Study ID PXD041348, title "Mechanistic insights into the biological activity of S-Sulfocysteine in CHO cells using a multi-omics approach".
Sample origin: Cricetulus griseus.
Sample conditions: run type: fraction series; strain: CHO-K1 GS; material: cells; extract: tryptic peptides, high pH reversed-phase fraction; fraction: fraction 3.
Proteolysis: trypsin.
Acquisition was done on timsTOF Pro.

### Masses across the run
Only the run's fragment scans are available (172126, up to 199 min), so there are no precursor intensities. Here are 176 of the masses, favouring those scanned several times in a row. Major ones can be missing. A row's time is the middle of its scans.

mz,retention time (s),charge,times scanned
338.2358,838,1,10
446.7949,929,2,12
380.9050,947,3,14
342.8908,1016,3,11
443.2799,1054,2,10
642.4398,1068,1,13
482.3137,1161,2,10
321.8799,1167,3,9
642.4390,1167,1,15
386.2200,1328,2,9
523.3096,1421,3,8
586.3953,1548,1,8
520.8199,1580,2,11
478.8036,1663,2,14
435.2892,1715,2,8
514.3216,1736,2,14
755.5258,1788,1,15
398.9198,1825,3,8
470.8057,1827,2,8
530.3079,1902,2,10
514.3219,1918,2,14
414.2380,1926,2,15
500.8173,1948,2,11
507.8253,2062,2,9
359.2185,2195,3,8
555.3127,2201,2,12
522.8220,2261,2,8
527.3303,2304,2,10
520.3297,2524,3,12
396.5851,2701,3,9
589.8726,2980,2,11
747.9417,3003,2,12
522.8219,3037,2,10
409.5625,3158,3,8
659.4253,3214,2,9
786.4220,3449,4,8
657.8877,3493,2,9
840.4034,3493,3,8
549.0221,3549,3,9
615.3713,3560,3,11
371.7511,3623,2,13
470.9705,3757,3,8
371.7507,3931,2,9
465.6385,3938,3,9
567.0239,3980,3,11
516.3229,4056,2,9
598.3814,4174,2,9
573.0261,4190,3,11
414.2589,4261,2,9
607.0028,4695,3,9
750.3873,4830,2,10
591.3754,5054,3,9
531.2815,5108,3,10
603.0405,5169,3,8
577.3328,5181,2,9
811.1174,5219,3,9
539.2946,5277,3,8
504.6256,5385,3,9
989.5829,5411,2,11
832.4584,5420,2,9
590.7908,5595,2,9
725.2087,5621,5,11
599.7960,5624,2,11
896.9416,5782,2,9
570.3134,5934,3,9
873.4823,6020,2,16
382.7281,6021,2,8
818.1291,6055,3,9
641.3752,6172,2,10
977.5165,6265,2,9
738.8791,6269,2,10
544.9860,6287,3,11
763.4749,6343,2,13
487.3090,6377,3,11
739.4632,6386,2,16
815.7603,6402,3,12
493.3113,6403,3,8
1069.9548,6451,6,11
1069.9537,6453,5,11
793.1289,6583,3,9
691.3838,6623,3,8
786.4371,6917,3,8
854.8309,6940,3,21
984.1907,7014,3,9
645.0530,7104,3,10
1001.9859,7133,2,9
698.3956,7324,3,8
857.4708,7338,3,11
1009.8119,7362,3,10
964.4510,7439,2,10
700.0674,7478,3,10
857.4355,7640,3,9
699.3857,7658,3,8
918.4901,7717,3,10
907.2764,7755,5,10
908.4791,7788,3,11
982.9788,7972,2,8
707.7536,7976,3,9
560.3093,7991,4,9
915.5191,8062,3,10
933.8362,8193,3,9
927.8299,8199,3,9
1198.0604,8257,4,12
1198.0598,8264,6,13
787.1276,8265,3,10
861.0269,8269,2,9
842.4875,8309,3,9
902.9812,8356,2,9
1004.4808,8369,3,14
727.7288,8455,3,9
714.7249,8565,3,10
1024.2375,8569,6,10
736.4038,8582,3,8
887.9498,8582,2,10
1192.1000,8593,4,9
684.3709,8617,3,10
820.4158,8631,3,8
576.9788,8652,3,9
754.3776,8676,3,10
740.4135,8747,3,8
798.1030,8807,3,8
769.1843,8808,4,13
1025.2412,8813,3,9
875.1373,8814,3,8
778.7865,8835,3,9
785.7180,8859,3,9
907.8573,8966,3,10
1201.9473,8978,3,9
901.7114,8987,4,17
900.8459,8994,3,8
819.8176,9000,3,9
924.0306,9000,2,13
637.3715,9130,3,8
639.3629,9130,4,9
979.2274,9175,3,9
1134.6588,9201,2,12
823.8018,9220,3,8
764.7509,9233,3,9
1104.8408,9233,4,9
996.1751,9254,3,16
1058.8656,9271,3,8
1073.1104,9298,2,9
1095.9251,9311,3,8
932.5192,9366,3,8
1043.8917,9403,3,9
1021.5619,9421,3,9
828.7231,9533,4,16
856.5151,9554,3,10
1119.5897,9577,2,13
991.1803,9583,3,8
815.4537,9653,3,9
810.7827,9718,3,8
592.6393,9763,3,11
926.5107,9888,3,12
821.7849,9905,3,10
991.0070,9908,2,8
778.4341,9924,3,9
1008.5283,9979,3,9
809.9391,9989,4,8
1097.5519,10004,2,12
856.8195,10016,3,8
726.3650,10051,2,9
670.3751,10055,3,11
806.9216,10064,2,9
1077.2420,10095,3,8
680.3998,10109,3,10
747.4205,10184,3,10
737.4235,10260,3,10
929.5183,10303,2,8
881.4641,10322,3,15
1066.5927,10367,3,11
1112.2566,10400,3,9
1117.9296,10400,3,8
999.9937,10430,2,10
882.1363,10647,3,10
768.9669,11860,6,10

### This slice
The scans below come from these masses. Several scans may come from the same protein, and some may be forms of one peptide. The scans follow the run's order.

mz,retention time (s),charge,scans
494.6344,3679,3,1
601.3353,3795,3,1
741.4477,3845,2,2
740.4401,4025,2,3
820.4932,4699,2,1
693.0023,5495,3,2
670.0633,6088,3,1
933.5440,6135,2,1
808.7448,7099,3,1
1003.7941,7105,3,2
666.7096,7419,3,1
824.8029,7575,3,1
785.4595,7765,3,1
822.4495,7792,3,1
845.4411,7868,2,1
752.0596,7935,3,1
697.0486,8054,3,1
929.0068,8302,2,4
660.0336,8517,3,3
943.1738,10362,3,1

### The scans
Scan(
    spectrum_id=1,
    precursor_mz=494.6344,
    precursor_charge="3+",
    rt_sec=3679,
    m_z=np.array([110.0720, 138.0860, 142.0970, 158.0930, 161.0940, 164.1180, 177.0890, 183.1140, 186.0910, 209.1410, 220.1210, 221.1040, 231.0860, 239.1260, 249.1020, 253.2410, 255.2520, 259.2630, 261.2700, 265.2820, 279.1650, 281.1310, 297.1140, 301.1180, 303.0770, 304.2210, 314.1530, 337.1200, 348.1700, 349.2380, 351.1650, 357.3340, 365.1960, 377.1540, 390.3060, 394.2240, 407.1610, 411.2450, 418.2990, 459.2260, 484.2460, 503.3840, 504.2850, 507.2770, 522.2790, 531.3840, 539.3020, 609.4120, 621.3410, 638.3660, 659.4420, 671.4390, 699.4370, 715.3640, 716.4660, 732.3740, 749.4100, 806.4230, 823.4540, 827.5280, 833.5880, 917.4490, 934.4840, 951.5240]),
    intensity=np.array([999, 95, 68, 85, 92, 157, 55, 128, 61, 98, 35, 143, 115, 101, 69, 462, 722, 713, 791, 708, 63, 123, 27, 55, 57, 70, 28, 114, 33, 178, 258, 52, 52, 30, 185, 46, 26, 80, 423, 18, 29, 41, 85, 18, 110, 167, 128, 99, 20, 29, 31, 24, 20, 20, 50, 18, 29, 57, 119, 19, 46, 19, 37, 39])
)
Possible sequences:
1) (tmtpro)-LIQGQVQHVR, 0.99
From: 3'-5' exoribonuclease HELZ2 (Helz2, A0A9J7G412)
Identified fragments: 411.25 is y3, 539.30 is y4, 638.37 is y5, 823.45 is y7, 951.52 is y8, 418.30 is b1, 531.38 is b2, 659.44 is b3, 716.47 is b4, 158.09 is y1-NH3, 394.22 is y3-NH3, 522.28 is y4-NH3, 621.34 is y5-NH3, 749.41 is y6-NH3, 806.42 is y7-NH3, 934.48 is y8-NH3, 699.44 is b4-NH3, 390.31 is a1, 503.38 is a2, 365.20 is internal VQH, 110.07 is immonium H

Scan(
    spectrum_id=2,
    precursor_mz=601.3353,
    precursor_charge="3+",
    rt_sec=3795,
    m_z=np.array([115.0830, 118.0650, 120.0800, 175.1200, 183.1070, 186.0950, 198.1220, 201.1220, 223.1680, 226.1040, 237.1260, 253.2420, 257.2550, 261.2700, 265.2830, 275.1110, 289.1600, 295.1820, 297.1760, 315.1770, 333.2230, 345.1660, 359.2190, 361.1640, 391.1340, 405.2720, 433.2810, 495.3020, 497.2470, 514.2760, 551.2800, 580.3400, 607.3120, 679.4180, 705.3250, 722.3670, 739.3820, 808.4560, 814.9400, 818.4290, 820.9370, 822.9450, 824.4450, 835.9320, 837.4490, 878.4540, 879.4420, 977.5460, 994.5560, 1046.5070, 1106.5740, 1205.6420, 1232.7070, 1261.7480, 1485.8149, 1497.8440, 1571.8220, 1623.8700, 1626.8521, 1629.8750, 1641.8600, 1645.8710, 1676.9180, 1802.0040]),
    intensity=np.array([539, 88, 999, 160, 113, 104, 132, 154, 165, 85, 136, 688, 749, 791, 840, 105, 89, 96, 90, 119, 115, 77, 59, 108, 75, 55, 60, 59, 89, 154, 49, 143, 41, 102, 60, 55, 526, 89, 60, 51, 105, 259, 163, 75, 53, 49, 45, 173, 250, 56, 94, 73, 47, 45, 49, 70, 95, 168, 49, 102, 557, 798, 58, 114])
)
Possible sequences:
1) (tmtpro)-QFVEVRPQPQNR, 0.99
From: 3'-5' exoribonuclease HELZ2 (Helz2, A0A9J7G412)
Identified fragments: 175.12 is y1, 289.16 is y2, 514.28 is y4, 739.38 is y6, 994.56 is y8, 433.28 is b1, 580.34 is b2, 679.42 is b3, 808.46 is b4, 497.25 is y4-NH3, 722.37 is y6-NH3, 878.45 is y7-NH3, 977.55 is y8-NH3, 1106.57 is y9-NH3, 1205.64 is y10-NH3, 405.27 is a1, 1802.00 is parent, 120.08 is immonium F

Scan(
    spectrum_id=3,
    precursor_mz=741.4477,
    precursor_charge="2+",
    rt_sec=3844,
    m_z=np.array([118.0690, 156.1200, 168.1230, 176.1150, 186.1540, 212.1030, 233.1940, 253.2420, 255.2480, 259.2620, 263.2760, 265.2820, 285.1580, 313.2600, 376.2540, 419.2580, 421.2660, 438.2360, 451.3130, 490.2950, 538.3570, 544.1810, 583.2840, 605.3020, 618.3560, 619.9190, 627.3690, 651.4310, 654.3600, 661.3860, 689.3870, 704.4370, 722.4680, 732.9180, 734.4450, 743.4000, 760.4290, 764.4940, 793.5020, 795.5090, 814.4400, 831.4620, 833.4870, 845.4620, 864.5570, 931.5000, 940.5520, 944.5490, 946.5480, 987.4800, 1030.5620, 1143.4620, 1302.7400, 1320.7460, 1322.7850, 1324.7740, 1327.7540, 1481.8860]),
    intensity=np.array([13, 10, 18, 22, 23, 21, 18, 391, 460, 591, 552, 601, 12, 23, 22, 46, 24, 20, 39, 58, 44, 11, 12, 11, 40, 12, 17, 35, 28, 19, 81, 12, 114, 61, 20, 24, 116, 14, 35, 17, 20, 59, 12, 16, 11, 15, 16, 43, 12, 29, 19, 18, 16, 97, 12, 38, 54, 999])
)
Possible sequences:
1) (tmtpro)-NAQAAAISK(tmtpro), 0.90
From: 3'-5' exoribonuclease HELZ2 (Helz2, A0A9J7G412)
Identified fragments: 451.31 is y1, 538.36 is y2, 651.43 is y3, 722.47 is y4, 793.50 is y5, 864.56 is y6, 419.26 is b1, 490.30 is b2, 618.36 is b3, 689.39 is b4, 760.43 is b5, 831.46 is b6, 944.55 is b7, 743.40 is b5-NH3, 814.44 is b6-NH3, 1481.89 is parent

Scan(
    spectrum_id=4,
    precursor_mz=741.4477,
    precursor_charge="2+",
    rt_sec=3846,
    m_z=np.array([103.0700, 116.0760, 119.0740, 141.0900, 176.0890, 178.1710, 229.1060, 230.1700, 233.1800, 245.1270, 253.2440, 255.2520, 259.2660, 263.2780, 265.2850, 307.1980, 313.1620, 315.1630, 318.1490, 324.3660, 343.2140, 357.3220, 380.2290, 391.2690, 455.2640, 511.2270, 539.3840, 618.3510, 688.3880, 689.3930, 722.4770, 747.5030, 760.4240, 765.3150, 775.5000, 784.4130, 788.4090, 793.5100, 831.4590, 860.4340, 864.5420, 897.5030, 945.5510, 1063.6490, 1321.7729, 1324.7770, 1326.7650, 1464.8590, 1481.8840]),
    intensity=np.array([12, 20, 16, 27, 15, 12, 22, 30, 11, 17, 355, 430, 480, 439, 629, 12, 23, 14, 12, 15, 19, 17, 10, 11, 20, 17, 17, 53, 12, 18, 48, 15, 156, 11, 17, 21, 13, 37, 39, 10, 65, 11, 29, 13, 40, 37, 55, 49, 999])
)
Same precursor as scan 3 and at about the same time. The peaks in common include scan 3's b3, b4, b5, b6, y4, y5 and y6.
Possible sequences:
1) (tmtpro)-NAQAAAISK(tmtpro), 0.75
2) something unlisted, 0.25
From: 3'-5' exoribonuclease HELZ2 (Helz2, A0A9J7G412), if the peptide is right
Identified fragments: 722.48 is y4, 793.51 is y5, 864.54 is y6, 1063.65 is y8, 618.35 is b3, 689.39 is b4, 760.42 is b5, 831.46 is b6, 775.50 is y5-H2O, 391.27 is a1, 1481.88 is parent

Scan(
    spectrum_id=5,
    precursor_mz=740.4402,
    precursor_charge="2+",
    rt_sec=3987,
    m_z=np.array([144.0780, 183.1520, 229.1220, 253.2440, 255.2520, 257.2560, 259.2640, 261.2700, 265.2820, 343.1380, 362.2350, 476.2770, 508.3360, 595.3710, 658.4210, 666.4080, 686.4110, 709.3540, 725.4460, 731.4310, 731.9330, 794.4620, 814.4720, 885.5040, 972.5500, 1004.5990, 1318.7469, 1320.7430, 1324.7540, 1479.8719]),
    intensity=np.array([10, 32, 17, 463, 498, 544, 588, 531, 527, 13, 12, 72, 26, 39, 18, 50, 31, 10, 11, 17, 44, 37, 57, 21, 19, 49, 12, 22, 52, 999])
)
Possible sequences:
1) (tmtpro)-GNPIQASGK(tmtpro), 0.90
From: 3'-5' exoribonuclease HELZ2 (Helz2, A0A9J7G412)
Identified fragments: 508.34 is y2, 595.37 is y3, 666.41 is y4, 794.46 is y5, 1004.60 is y7, 362.24 is b1, 476.28 is b2, 686.41 is b4, 814.47 is b5, 885.50 is b6, 972.55 is b7, 658.42 is a4, 731.43 is parent-H2O²⁺, 731.93 is parent-NH3²⁺, 1479.87 is parent

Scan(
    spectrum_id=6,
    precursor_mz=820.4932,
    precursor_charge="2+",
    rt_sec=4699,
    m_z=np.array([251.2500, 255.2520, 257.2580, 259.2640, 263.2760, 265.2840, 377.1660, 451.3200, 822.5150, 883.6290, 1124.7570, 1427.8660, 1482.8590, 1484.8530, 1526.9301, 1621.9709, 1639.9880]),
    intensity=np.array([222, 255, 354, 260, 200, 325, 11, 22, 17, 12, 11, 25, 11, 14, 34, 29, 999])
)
Possible sequences:
1) (ac)-AVSESQLK(tmtpro)K(tmtpro), 0.90
From: Tumor susceptibility gene 101 protein isoform X2 (Tsg101, A0A9J7JLC0)
Identified fragments: 451.32 is y1, 883.63 is y2, 1124.76 is y4, 1427.87 is y7, 1526.93 is y8, 1639.99 is parent

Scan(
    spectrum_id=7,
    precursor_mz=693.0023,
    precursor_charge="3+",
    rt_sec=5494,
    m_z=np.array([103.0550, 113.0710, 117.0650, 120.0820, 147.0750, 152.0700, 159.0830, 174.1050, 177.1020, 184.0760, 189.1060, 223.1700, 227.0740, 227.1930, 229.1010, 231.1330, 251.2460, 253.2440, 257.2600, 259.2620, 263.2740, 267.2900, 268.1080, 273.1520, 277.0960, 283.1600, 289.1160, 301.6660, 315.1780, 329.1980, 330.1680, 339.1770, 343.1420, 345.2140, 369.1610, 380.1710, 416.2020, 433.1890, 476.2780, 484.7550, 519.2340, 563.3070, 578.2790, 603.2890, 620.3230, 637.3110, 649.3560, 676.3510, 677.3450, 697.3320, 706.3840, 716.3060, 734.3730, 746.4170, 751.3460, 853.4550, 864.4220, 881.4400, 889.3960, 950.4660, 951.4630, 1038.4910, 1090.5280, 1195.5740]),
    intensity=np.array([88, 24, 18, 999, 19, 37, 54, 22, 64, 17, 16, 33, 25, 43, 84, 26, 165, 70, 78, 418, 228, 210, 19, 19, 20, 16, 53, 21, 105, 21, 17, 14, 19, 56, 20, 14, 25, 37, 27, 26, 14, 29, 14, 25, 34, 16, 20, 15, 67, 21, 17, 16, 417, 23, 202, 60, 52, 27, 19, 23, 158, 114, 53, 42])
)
Possible sequences:
1) (tmtpro)-GGGSGGGFSASSLGGGFGGGSR, 0.99
From: Keratin, type I cytoskeletal 9 (KRT9, P35527, Homo sapiens) (or a close relative), a common contaminant
Identified fragments: 637.31 is y7, 751.35 is y9, 864.42 is y10, 951.46 is y11, 1038.49 is y12, 476.28 is b3, 563.31 is b4, 620.32 is b5, 677.35 is b6, 734.37 is b7, 881.44 is b8, 950.47 is b9-H2O, 1195.57 is b12-H2O, 649.36 is a6, 120.08 is immonium F

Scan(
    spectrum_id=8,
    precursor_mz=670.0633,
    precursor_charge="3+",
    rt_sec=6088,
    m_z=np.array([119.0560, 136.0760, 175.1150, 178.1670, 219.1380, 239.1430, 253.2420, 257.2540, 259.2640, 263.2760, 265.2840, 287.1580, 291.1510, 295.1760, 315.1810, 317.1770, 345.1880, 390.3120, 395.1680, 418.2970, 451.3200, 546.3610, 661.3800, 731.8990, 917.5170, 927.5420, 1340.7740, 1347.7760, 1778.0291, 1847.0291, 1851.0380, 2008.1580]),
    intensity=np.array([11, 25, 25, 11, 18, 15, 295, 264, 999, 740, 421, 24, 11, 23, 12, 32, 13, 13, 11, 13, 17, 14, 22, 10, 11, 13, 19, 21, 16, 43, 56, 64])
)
Possible sequences:
1) (tmtpro)-IQDWYDK(tmtpro)K(tmtpro), 0.90
From: Keratin, type I cytoskeletal 9 (KRT9, P35527, Homo sapiens) (or a close relative), a common contaminant
Identified fragments: 451.32 is y1, 1347.78 is y5, 731.90 is y6²⁺, 418.30 is b1, 546.36 is b2, 661.38 is b3, 2008.16 is parent, 136.08 is immonium Y

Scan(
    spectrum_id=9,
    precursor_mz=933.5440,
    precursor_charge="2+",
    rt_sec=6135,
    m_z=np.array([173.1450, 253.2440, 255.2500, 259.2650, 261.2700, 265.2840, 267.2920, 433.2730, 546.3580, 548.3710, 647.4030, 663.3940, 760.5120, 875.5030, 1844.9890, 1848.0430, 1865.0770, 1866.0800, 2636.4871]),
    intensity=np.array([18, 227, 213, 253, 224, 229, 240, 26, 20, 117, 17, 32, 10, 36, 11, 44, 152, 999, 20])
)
Possible sequences:
1) (tmtpro)-QLTLDQTVDPK(tmtpro), 0.90
From: 3'-5' exoribonuclease HELZ2 (Helz2, A0A9J7G412)
Identified fragments: 548.37 is y2, 663.39 is y3, 433.27 is b1, 546.36 is b2, 647.40 is b3, 875.50 is b5, 1866.08 is parent

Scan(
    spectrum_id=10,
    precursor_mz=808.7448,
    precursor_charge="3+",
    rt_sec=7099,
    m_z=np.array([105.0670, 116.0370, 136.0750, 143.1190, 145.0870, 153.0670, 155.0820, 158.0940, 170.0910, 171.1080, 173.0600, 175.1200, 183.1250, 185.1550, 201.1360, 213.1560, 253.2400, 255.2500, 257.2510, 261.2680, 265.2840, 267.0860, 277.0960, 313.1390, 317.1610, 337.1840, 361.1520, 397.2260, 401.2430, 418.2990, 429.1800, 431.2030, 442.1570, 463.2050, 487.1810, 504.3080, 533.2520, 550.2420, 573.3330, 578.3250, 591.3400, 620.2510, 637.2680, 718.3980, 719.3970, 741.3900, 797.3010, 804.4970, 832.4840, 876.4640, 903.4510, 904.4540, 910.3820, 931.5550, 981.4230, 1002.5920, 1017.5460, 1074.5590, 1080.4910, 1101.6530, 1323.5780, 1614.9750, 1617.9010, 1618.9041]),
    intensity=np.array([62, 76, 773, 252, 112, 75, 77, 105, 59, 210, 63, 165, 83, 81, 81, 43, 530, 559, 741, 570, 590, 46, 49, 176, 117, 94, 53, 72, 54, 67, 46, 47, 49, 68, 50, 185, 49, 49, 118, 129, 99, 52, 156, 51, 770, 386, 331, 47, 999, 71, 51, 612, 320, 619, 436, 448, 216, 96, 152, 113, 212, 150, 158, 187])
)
Possible sequences:
1) (tmtpro)-AQSQLVAVGDAVALC(cam)SSGAC(cam)R, 0.99
From: 3'-5' exoribonuclease HELZ2 (Helz2, A0A9J7G412)
Identified fragments: 175.12 is y1, 463.21 is y4, 550.24 is y5, 637.27 is y6, 797.30 is y7, 910.38 is y8, 981.42 is y9, 1080.49 is y10, 1323.58 is y13, 504.31 is b2, 591.34 is b3, 719.40 is b4, 832.48 is b5, 931.56 is b6, 1002.59 is b7, 1101.65 is b8, 158.09 is y1-NH3, 620.25 is y6-NH3, 573.33 is b3-H2O, 361.15 is internal LC(cam)S

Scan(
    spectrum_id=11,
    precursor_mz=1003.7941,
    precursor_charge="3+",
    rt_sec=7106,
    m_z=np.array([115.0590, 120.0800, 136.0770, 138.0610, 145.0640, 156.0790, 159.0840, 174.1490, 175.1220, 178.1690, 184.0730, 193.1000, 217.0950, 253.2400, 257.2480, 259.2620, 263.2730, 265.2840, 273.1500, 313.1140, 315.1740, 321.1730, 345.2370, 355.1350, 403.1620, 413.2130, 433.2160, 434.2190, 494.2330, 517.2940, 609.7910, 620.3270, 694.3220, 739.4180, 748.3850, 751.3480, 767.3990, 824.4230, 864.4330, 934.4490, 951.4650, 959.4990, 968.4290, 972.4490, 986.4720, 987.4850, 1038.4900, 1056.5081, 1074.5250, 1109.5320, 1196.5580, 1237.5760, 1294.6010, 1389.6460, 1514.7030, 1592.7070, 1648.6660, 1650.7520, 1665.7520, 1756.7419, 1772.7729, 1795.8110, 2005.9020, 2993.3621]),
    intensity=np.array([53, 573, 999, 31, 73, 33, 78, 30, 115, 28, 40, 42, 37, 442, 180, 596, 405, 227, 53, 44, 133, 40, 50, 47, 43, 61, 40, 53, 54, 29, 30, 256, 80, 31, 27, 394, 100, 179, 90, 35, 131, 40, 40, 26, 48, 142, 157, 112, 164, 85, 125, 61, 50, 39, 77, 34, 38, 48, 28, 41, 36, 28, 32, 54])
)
Relative to scan 7, the neutral mass is about 932.38 Da heavier. The peaks in common include scan 7's y9, y10, y11 and y12.
Possible sequences:
1) (tmtpro)-GGGGSFGYSYGGGSGGGFSASSLGGGFGGGSR, 0.99
From: Keratin, type I cytoskeletal 9 (KRT9, P35527, Homo sapiens) (or a close relative), a common contaminant
Identified fragments: 175.12 is y1, 433.22 is y5, 694.32 is y8, 751.35 is y9, 864.43 is y10, 951.47 is y11, 1038.49 is y12, 1109.53 is y13, 1196.56 is y14, 1514.70 is y18, 1772.77 is y22, 968.43 is y23²⁺, 620.33 is b5, 767.40 is b6, 824.42 is b7, 987.49 is b8, 1074.53 is b9, 1237.58 is b10, 1294.60 is b11, 934.45 is y11-NH3, 1056.51 is b9-H2O, 1795.81 is b18-H2O, 120.08 is immonium F, 136.08 is immonium Y

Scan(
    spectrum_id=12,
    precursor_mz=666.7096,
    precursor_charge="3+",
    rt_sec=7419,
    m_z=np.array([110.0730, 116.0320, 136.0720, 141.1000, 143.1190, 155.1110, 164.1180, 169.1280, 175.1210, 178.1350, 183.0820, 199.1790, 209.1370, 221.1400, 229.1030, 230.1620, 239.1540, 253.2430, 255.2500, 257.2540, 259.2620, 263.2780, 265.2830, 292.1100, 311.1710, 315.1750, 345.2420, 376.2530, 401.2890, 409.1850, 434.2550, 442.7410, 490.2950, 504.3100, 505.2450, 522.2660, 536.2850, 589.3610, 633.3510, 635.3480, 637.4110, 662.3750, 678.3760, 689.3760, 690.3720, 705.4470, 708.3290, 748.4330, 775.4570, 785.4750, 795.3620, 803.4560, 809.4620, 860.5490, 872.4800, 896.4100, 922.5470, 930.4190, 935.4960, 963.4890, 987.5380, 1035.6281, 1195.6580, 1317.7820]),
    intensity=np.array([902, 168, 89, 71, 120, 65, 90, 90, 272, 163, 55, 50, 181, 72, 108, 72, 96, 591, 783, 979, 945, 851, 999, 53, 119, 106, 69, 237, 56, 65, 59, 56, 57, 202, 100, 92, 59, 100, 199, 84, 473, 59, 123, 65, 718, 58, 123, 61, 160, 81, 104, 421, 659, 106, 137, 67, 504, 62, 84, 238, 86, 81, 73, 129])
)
Possible sequences:
1) (tmtpro)-AQEGLC(cam)LIGDHVLLR, 0.99
From: 3'-5' exoribonuclease HELZ2 (Helz2, A0A9J7G412)
Identified fragments: 175.12 is y1, 401.29 is y3, 637.41 is y5, 809.46 is y7, 922.55 is y8, 1035.63 is y9, 1195.66 is y10, 376.25 is b1, 504.31 is b2, 633.35 is b3, 690.37 is b4, 803.46 is b5, 963.49 is b6, 662.38 is a4, 775.46 is a5, 935.50 is a6, 409.19 is internal GDHV, 110.07 is immonium H

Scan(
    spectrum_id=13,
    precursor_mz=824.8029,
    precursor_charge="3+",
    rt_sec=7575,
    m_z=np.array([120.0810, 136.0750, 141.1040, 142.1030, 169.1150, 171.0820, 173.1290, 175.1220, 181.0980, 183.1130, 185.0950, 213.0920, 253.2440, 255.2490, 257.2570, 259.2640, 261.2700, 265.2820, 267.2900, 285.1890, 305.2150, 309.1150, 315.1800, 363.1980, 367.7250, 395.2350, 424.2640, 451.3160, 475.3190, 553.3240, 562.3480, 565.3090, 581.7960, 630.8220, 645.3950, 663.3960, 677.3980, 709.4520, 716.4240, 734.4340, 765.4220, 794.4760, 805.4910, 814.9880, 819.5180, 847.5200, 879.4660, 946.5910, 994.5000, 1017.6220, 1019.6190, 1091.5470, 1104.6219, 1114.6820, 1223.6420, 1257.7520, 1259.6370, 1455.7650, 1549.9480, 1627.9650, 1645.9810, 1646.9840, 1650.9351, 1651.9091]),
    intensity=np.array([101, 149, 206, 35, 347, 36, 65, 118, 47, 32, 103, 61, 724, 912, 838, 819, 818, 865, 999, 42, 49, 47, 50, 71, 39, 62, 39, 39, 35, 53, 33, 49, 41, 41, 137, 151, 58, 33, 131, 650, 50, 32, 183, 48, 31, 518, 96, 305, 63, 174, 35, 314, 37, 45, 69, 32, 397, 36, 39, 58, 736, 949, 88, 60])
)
Possible sequences:
1) (tmtpro)-AVSTALVAPVPAPDNTVYQVR, 0.90
From: 3'-5' exoribonuclease HELZ2 (Helz2, A0A9J7G412)
Identified fragments: 175.12 is y1, 565.31 is y4, 765.42 is y6, 879.47 is y7, 994.50 is y8, 1091.55 is y9, 581.80 is y10²⁺, 1259.64 is y11, 1455.77 is y13, 475.32 is b2, 562.35 is b3, 663.40 is b4, 734.43 is b5, 847.52 is b6, 946.59 is b7, 1017.62 is b8, 1114.68 is b9, 645.40 is b4-H2O, 716.42 is b5-H2O, 136.08 is immonium Y, 305.22 is tag ion

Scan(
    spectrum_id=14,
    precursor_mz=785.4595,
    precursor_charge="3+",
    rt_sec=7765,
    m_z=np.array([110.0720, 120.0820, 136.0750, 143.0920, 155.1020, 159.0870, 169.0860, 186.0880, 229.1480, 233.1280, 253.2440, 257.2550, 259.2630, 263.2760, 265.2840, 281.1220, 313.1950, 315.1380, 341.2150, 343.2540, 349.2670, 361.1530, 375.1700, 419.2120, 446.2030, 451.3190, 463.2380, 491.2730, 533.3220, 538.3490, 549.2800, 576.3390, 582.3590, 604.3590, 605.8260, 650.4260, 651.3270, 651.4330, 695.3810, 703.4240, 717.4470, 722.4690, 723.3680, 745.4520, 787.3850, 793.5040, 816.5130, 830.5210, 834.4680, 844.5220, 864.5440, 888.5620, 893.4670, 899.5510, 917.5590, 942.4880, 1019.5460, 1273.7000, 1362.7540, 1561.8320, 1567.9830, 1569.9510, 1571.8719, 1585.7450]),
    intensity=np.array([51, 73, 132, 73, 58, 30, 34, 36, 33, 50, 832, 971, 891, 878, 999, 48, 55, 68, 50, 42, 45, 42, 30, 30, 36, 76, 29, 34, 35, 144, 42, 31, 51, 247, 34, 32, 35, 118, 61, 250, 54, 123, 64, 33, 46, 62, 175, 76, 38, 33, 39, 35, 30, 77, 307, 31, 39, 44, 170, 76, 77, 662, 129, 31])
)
Relative to scan 3, the neutral mass is about 872.48 Da heavier. Recurring here: that scan's y1, y2, y3, y4, y5 and y6. Shifted by that mass: scan 3's b2 to 1362.75 (b10 here), b4 to 1561.83 (b12 here).
Possible sequences:
1) (tmtpro)-DIAVLTPYNAQAAAISK(tmtpro), 0.99
From: 3'-5' exoribonuclease HELZ2 (Helz2, A0A9J7G412)
Identified fragments: 451.32 is y1, 538.35 is y2, 651.43 is y3, 722.47 is y4, 793.50 is y5, 864.54 is y6, 533.32 is b2, 604.36 is b3, 703.42 is b4, 816.51 is b5, 917.56 is b6, 1362.75 is b10, 1561.83 is b12, 899.55 is b6-H2O, 1273.70 is b9-H2O, 446.20 is internal PYNA, 136.08 is immonium Y

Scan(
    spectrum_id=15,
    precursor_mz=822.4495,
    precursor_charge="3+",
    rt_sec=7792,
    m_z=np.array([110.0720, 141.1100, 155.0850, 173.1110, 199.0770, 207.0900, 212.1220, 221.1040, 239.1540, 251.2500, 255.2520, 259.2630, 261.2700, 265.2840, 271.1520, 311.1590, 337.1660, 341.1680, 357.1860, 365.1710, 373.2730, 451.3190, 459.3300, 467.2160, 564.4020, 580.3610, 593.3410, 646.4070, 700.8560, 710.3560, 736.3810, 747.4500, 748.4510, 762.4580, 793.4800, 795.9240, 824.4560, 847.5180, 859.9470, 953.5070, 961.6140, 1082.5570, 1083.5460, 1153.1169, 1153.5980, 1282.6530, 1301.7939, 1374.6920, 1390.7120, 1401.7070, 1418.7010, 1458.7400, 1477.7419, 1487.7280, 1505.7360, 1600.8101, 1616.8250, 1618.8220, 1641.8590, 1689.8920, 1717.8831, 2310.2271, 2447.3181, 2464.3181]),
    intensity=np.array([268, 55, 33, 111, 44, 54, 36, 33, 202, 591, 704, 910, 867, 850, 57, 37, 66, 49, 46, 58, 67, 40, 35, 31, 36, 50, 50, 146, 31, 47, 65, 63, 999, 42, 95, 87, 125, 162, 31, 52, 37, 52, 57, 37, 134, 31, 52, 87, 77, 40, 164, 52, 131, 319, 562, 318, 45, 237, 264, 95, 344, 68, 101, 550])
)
Possible sequences:
1) (tmtpro)-LLDFC(cam)EAQHSLVPAEK(tmtpro), 0.99
From: 3'-5' exoribonuclease HELZ2 (Helz2, A0A9J7G412)
Identified fragments: 451.32 is y1, 580.36 is y2, 748.45 is y4, 847.52 is y5, 646.41 is b3, 793.48 is b4, 953.51 is b5, 1082.56 is b6, 1418.70 is b9, 1505.74 is b10, 1618.82 is b11, 1717.88 is b12, 700.86 is b9-H2O²⁺, 1487.73 is b10-H2O, 1600.81 is b11-H2O, 1390.71 is a9, 1477.74 is a10, 1689.89 is a12, 110.07 is immonium H

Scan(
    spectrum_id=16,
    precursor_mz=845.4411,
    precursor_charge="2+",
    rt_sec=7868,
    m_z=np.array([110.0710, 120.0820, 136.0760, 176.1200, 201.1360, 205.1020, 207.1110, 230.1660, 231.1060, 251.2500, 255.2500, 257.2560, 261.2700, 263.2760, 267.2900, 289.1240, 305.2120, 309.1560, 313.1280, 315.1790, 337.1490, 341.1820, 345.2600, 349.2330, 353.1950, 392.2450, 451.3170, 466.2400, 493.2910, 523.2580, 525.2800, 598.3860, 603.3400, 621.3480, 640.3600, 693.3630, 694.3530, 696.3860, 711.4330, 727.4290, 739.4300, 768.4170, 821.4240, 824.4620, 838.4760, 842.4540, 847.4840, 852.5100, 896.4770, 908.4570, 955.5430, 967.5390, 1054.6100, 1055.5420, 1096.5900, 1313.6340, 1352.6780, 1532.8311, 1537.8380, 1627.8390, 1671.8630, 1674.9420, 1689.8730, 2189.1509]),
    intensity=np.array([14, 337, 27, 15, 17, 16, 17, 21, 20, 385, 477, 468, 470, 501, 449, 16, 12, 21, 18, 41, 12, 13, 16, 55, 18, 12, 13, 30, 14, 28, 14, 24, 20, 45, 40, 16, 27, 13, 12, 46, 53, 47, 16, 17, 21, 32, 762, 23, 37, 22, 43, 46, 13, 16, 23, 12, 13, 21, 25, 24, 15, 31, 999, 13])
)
Possible sequences:
1) (tmtpro)-STFINELDSGFR, 0.45
2) something unlisted, 0.55
From: Translin (TSN, P97891), if the peptide is right
Identified fragments: 466.24 is y4, 694.35 is y6, 392.25 is b1, 493.29 is b2, 640.36 is b3, 1689.87 is parent, 120.08 is immonium F, 305.21 is tag ion

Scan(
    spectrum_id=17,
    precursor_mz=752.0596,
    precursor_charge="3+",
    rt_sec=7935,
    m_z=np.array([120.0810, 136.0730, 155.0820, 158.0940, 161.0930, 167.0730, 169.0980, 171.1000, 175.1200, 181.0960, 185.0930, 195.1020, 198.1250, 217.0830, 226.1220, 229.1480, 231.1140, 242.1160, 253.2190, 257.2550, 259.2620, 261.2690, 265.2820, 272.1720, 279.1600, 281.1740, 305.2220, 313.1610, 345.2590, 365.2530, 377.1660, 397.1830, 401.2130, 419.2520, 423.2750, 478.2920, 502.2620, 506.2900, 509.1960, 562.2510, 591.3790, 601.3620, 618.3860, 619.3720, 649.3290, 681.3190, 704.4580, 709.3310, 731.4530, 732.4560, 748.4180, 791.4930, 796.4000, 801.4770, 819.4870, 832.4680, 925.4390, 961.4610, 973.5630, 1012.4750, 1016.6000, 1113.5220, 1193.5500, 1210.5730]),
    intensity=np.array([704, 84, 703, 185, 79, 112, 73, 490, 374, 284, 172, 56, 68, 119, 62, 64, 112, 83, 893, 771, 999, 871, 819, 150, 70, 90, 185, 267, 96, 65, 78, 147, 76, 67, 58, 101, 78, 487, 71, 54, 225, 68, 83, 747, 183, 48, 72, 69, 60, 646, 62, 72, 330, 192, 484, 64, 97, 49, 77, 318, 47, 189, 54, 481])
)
Possible sequences:
1) (tmtpro)-NSLLSPGAPTSEFFTEPR, 0.99
From: 3'-5' exoribonuclease HELZ2 (Helz2, A0A9J7G412)
Identified fragments: 175.12 is y1, 272.17 is y2, 401.21 is y3, 502.26 is y4, 649.33 is y5, 796.40 is y6, 925.44 is y7, 1012.48 is y8, 1113.52 is y9, 1210.57 is y10, 419.25 is b1, 506.29 is b2, 619.37 is b3, 732.46 is b4, 819.49 is b5, 973.56 is b7, 158.09 is y1-NH3, 1193.55 is y10-NH3, 601.36 is b3-H2O, 801.48 is b5-H2O, 478.29 is a2, 591.38 is a3, 704.46 is a4, 791.49 is a5, 155.08 is internal PG, 169.10 is internal AP, 185.09 is internal SP, 217.08 is internal SE, 562.25 is internal PTSEF, 120.08 is immonium F

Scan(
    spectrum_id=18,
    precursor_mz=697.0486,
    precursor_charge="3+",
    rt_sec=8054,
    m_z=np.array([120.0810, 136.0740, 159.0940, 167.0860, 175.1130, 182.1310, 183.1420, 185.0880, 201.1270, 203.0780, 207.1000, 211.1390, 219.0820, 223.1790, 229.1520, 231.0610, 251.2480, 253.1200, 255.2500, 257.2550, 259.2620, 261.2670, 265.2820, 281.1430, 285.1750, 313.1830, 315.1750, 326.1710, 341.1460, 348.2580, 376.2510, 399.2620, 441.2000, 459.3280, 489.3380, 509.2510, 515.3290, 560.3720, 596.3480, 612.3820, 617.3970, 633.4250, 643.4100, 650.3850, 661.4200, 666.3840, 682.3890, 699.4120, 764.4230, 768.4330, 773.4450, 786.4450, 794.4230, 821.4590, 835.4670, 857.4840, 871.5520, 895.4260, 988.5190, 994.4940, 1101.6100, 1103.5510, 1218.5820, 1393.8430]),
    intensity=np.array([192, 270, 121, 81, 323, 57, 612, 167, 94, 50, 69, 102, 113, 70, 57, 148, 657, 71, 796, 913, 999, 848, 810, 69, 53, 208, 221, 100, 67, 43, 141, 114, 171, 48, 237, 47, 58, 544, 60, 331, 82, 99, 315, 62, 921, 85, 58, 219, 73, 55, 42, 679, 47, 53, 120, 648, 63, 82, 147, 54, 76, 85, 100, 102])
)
Possible sequences:
1) (tmtpro)-ALATPLDDMASSPIQVR, 0.99
From: 3'-5' exoribonuclease HELZ2 (Helz2, A0A9J7G412)
Identified fragments: 515.33 is y4, 612.38 is y5, 699.41 is y6, 786.45 is y7, 857.48 is y8, 988.52 is y9, 1103.55 is y10, 1218.58 is y11, 376.25 is b1, 489.34 is b2, 560.37 is b3, 661.42 is b4, 871.55 is b6, 1101.61 is b8, 682.39 is y6-NH3, 768.43 is y7-H2O, 643.41 is b4-H2O, 348.26 is a1, 633.43 is a4, 326.17 is internal PLD, 441.20 is internal PLDD
Another precursor seems to contribute: (tmtpro)-MLTNAMEVTGLDGNYR (3+), giving 650.39 is b3, 835.47 is b5, 895.43 is y8, 994.49 is y9

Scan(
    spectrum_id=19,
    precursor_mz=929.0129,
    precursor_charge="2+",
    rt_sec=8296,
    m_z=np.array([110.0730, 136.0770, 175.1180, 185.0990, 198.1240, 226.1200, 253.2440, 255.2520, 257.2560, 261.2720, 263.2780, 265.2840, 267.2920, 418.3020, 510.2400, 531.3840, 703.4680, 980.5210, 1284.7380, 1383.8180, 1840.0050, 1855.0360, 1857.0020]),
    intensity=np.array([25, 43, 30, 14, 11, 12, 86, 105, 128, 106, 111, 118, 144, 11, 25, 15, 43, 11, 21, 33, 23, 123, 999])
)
Possible sequences: not identified

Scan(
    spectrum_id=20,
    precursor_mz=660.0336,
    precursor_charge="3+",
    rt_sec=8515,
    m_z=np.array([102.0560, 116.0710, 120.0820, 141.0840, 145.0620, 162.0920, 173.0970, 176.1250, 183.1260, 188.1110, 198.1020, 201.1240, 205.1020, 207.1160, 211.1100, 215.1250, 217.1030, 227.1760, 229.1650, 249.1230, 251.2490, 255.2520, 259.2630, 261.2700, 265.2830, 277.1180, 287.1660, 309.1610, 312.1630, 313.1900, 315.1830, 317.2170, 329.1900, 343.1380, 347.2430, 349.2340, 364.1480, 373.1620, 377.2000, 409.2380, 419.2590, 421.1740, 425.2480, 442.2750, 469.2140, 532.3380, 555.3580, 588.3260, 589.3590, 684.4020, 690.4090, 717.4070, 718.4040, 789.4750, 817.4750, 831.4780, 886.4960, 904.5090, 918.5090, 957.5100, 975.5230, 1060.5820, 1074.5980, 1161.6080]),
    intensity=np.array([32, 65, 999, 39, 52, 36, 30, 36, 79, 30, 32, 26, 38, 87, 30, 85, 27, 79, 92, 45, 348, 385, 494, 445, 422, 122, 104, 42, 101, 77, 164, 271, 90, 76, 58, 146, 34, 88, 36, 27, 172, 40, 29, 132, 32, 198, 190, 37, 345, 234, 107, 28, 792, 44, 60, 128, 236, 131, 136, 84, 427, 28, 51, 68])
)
Possible sequences:
1) (tmtpro)-NLGEVSVGSFEILPGR, 0.99
From: 3'-5' exoribonuclease HELZ2 (Helz2, A0A9J7G412)
Identified fragments: 329.19 is y3, 442.28 is y4, 555.36 is y5, 684.40 is y6, 831.48 is y7, 918.51 is y8, 975.52 is y9, 1074.60 is y10, 1161.61 is y11, 419.26 is b1, 532.34 is b2, 589.36 is b3, 718.40 is b4, 817.48 is b5, 904.51 is b6, 1060.58 is b8, 312.16 is y3-NH3, 425.25 is y4-NH3, 957.51 is y9-H2O, 886.50 is b6-H2O, 690.41 is a4, 789.48 is a5, 145.06 is internal GS, 227.18 is internal IL, 249.12 is internal FE-CO, 277.12 is internal FE, 364.15 is internal SFE, 421.17 is internal GSFE, 102.06 is immonium E, 120.08 is immonium F

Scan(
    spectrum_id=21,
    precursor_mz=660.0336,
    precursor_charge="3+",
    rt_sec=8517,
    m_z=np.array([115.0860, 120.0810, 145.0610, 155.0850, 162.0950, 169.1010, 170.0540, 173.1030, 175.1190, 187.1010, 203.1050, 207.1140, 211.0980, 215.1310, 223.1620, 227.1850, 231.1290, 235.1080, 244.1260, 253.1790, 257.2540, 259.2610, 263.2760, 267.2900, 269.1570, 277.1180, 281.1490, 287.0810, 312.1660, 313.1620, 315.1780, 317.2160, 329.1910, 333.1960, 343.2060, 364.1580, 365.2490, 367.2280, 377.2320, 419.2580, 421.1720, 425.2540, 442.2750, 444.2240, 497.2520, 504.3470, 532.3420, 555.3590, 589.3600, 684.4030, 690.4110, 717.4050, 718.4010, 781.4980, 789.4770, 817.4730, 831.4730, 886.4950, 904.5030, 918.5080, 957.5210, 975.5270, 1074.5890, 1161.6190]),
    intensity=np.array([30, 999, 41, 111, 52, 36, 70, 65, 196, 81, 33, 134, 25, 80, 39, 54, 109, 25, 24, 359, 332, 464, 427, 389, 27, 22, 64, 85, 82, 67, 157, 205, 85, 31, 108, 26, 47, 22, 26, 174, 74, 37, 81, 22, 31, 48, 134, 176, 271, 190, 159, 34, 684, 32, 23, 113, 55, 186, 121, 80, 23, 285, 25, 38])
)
The same precursor as scan 20 and at about the same time. Recurring here: that scan's y4, y5, y6, y7, y8, y9, y10 and y11.
Possible sequences:
1) (tmtpro)-NLGEVSVGSFEILPGR, 0.99
From: 3'-5' exoribonuclease HELZ2 (Helz2, A0A9J7G412)
Identified fragments: 175.12 is y1, 329.19 is y3, 442.28 is y4, 555.36 is y5, 684.40 is y6, 831.47 is y7, 918.51 is y8, 975.53 is y9, 1074.59 is y10, 1161.62 is y11, 419.26 is b1, 532.34 is b2, 589.36 is b3, 718.40 is b4, 817.47 is b5, 904.50 is b6, 312.17 is y3-NH3, 425.25 is y4-NH3, 957.52 is y9-H2O, 886.50 is b6-H2O, 504.35 is a2, 690.41 is a4, 789.48 is a5, 145.06 is internal GS, 207.11 is internal SF-CO, 235.11 is internal SF, 277.12 is internal FE, 421.17 is internal GSFE, 120.08 is immonium F

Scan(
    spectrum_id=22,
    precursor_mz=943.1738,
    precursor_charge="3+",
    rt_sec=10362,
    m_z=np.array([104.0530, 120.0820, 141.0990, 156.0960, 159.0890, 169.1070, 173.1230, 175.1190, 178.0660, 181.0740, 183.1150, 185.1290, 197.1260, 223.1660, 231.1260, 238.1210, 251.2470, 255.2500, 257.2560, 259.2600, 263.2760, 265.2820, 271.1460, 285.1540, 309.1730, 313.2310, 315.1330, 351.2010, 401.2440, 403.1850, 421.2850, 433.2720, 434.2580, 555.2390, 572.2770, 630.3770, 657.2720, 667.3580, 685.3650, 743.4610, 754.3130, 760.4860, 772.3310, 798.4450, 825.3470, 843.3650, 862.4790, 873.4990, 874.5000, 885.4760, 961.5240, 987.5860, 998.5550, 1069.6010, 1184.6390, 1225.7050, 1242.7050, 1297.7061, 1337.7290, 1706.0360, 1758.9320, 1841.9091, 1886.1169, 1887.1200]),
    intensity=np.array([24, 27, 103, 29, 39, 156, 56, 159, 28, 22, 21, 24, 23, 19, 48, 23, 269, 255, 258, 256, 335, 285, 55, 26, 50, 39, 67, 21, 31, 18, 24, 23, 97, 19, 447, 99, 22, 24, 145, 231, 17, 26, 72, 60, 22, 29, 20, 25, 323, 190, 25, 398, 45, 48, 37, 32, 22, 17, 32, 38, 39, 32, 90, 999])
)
Possible sequences:
1) (tmtpro)-EPVLMLPASLC(cam)QDALSLLPGQDR, 0.99
From: 3'-5' exoribonuclease HELZ2 (Helz2, A0A9J7G412)
Identified fragments: 175.12 is y1, 572.28 is y5, 685.37 is y6, 798.45 is y7, 885.48 is y8, 998.56 is y9, 1069.60 is y10, 1184.64 is y11, 434.26 is b1, 630.38 is b3, 743.46 is b4, 874.50 is b5, 987.59 is b6, 1242.71 is b9, 667.36 is y6-H2O, 104.05 is immonium M

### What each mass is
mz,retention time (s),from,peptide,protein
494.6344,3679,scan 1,(tmtpro)-LIQGQVQHVR,Helz2
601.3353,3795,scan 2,(tmtpro)-QFVEVRPQPQNR,Helz2
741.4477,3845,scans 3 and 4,(tmtpro)-NAQAAAISK(tmtpro),Helz2
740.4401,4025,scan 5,(tmtpro)-GNPIQASGK(tmtpro),Helz2
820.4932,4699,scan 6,(ac)-AVSESQLK(tmtpro)K(tmtpro),Tsg101
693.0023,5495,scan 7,(tmtpro)-GGGSGGGFSASSLGGGFGGGSR,"KRT9 of Homo sapiens (or a close relative), a contaminant"
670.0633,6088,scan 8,(tmtpro)-IQDWYDK(tmtpro)K(tmtpro),"KRT9 of Homo sapiens (or a close relative), a contaminant"
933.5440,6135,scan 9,(tmtpro)-QLTLDQTVDPK(tmtpro),Helz2
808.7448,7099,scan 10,(tmtpro)-AQSQLVAVGDAVALC(cam)SSGAC(cam)R,Helz2
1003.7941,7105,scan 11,(tmtpro)-GGGGSFGYSYGGGSGGGFSASSLGGGFGGGSR,"KRT9 of Homo sapiens (or a close relative), a contaminant"
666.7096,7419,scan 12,(tmtpro)-AQEGLC(cam)LIGDHVLLR,Helz2
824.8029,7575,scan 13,(tmtpro)-AVSTALVAPVPAPDNTVYQVR,Helz2
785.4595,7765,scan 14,(tmtpro)-DIAVLTPYNAQAAAISK(tmtpro),Helz2
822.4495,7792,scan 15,(tmtpro)-LLDFC(cam)EAQHSLVPAEK(tmtpro),Helz2
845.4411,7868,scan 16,(tmtpro)-STFINELDSGFR (only a guess),"TSN, if the peptide is right"
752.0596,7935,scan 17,(tmtpro)-NSLLSPGAPTSEFFTEPR,Helz2
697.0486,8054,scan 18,(tmtpro)-ALATPLDDMASSPIQVR,Helz2
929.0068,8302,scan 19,not assigned,-
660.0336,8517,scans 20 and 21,(tmtpro)-NLGEVSVGSFEILPGR,Helz2
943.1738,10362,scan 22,(tmtpro)-EPVLMLPASLC(cam)QDALSLLPGQDR,Helz2

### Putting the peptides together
- Scans 1, 2, 3, 5, 9, 10, 12, 13, 14, 15, 17, 18, 20, 21 and 22: 14 peptides of 3'-5' exoribonuclease HELZ2 (Helz2, A0A9J7G412). These scans cover residues 205-216, 660-680, 1008-1016, 1096-1111, 1125-1142, 1151-1171, 1375-1391, 1479-1488, 1639-1661, 2771-2798, 2866-2880 and 2888-2903 of its 2914 residues. Scan 4 may belong here too.
- Scans 7, 8 and 11: 3 peptides of Keratin, type I cytoskeletal 9 (KRT9, P35527, Homo sapiens), a common contaminant. These scans cover residues 64-95 and 185-192 of its 623 residues.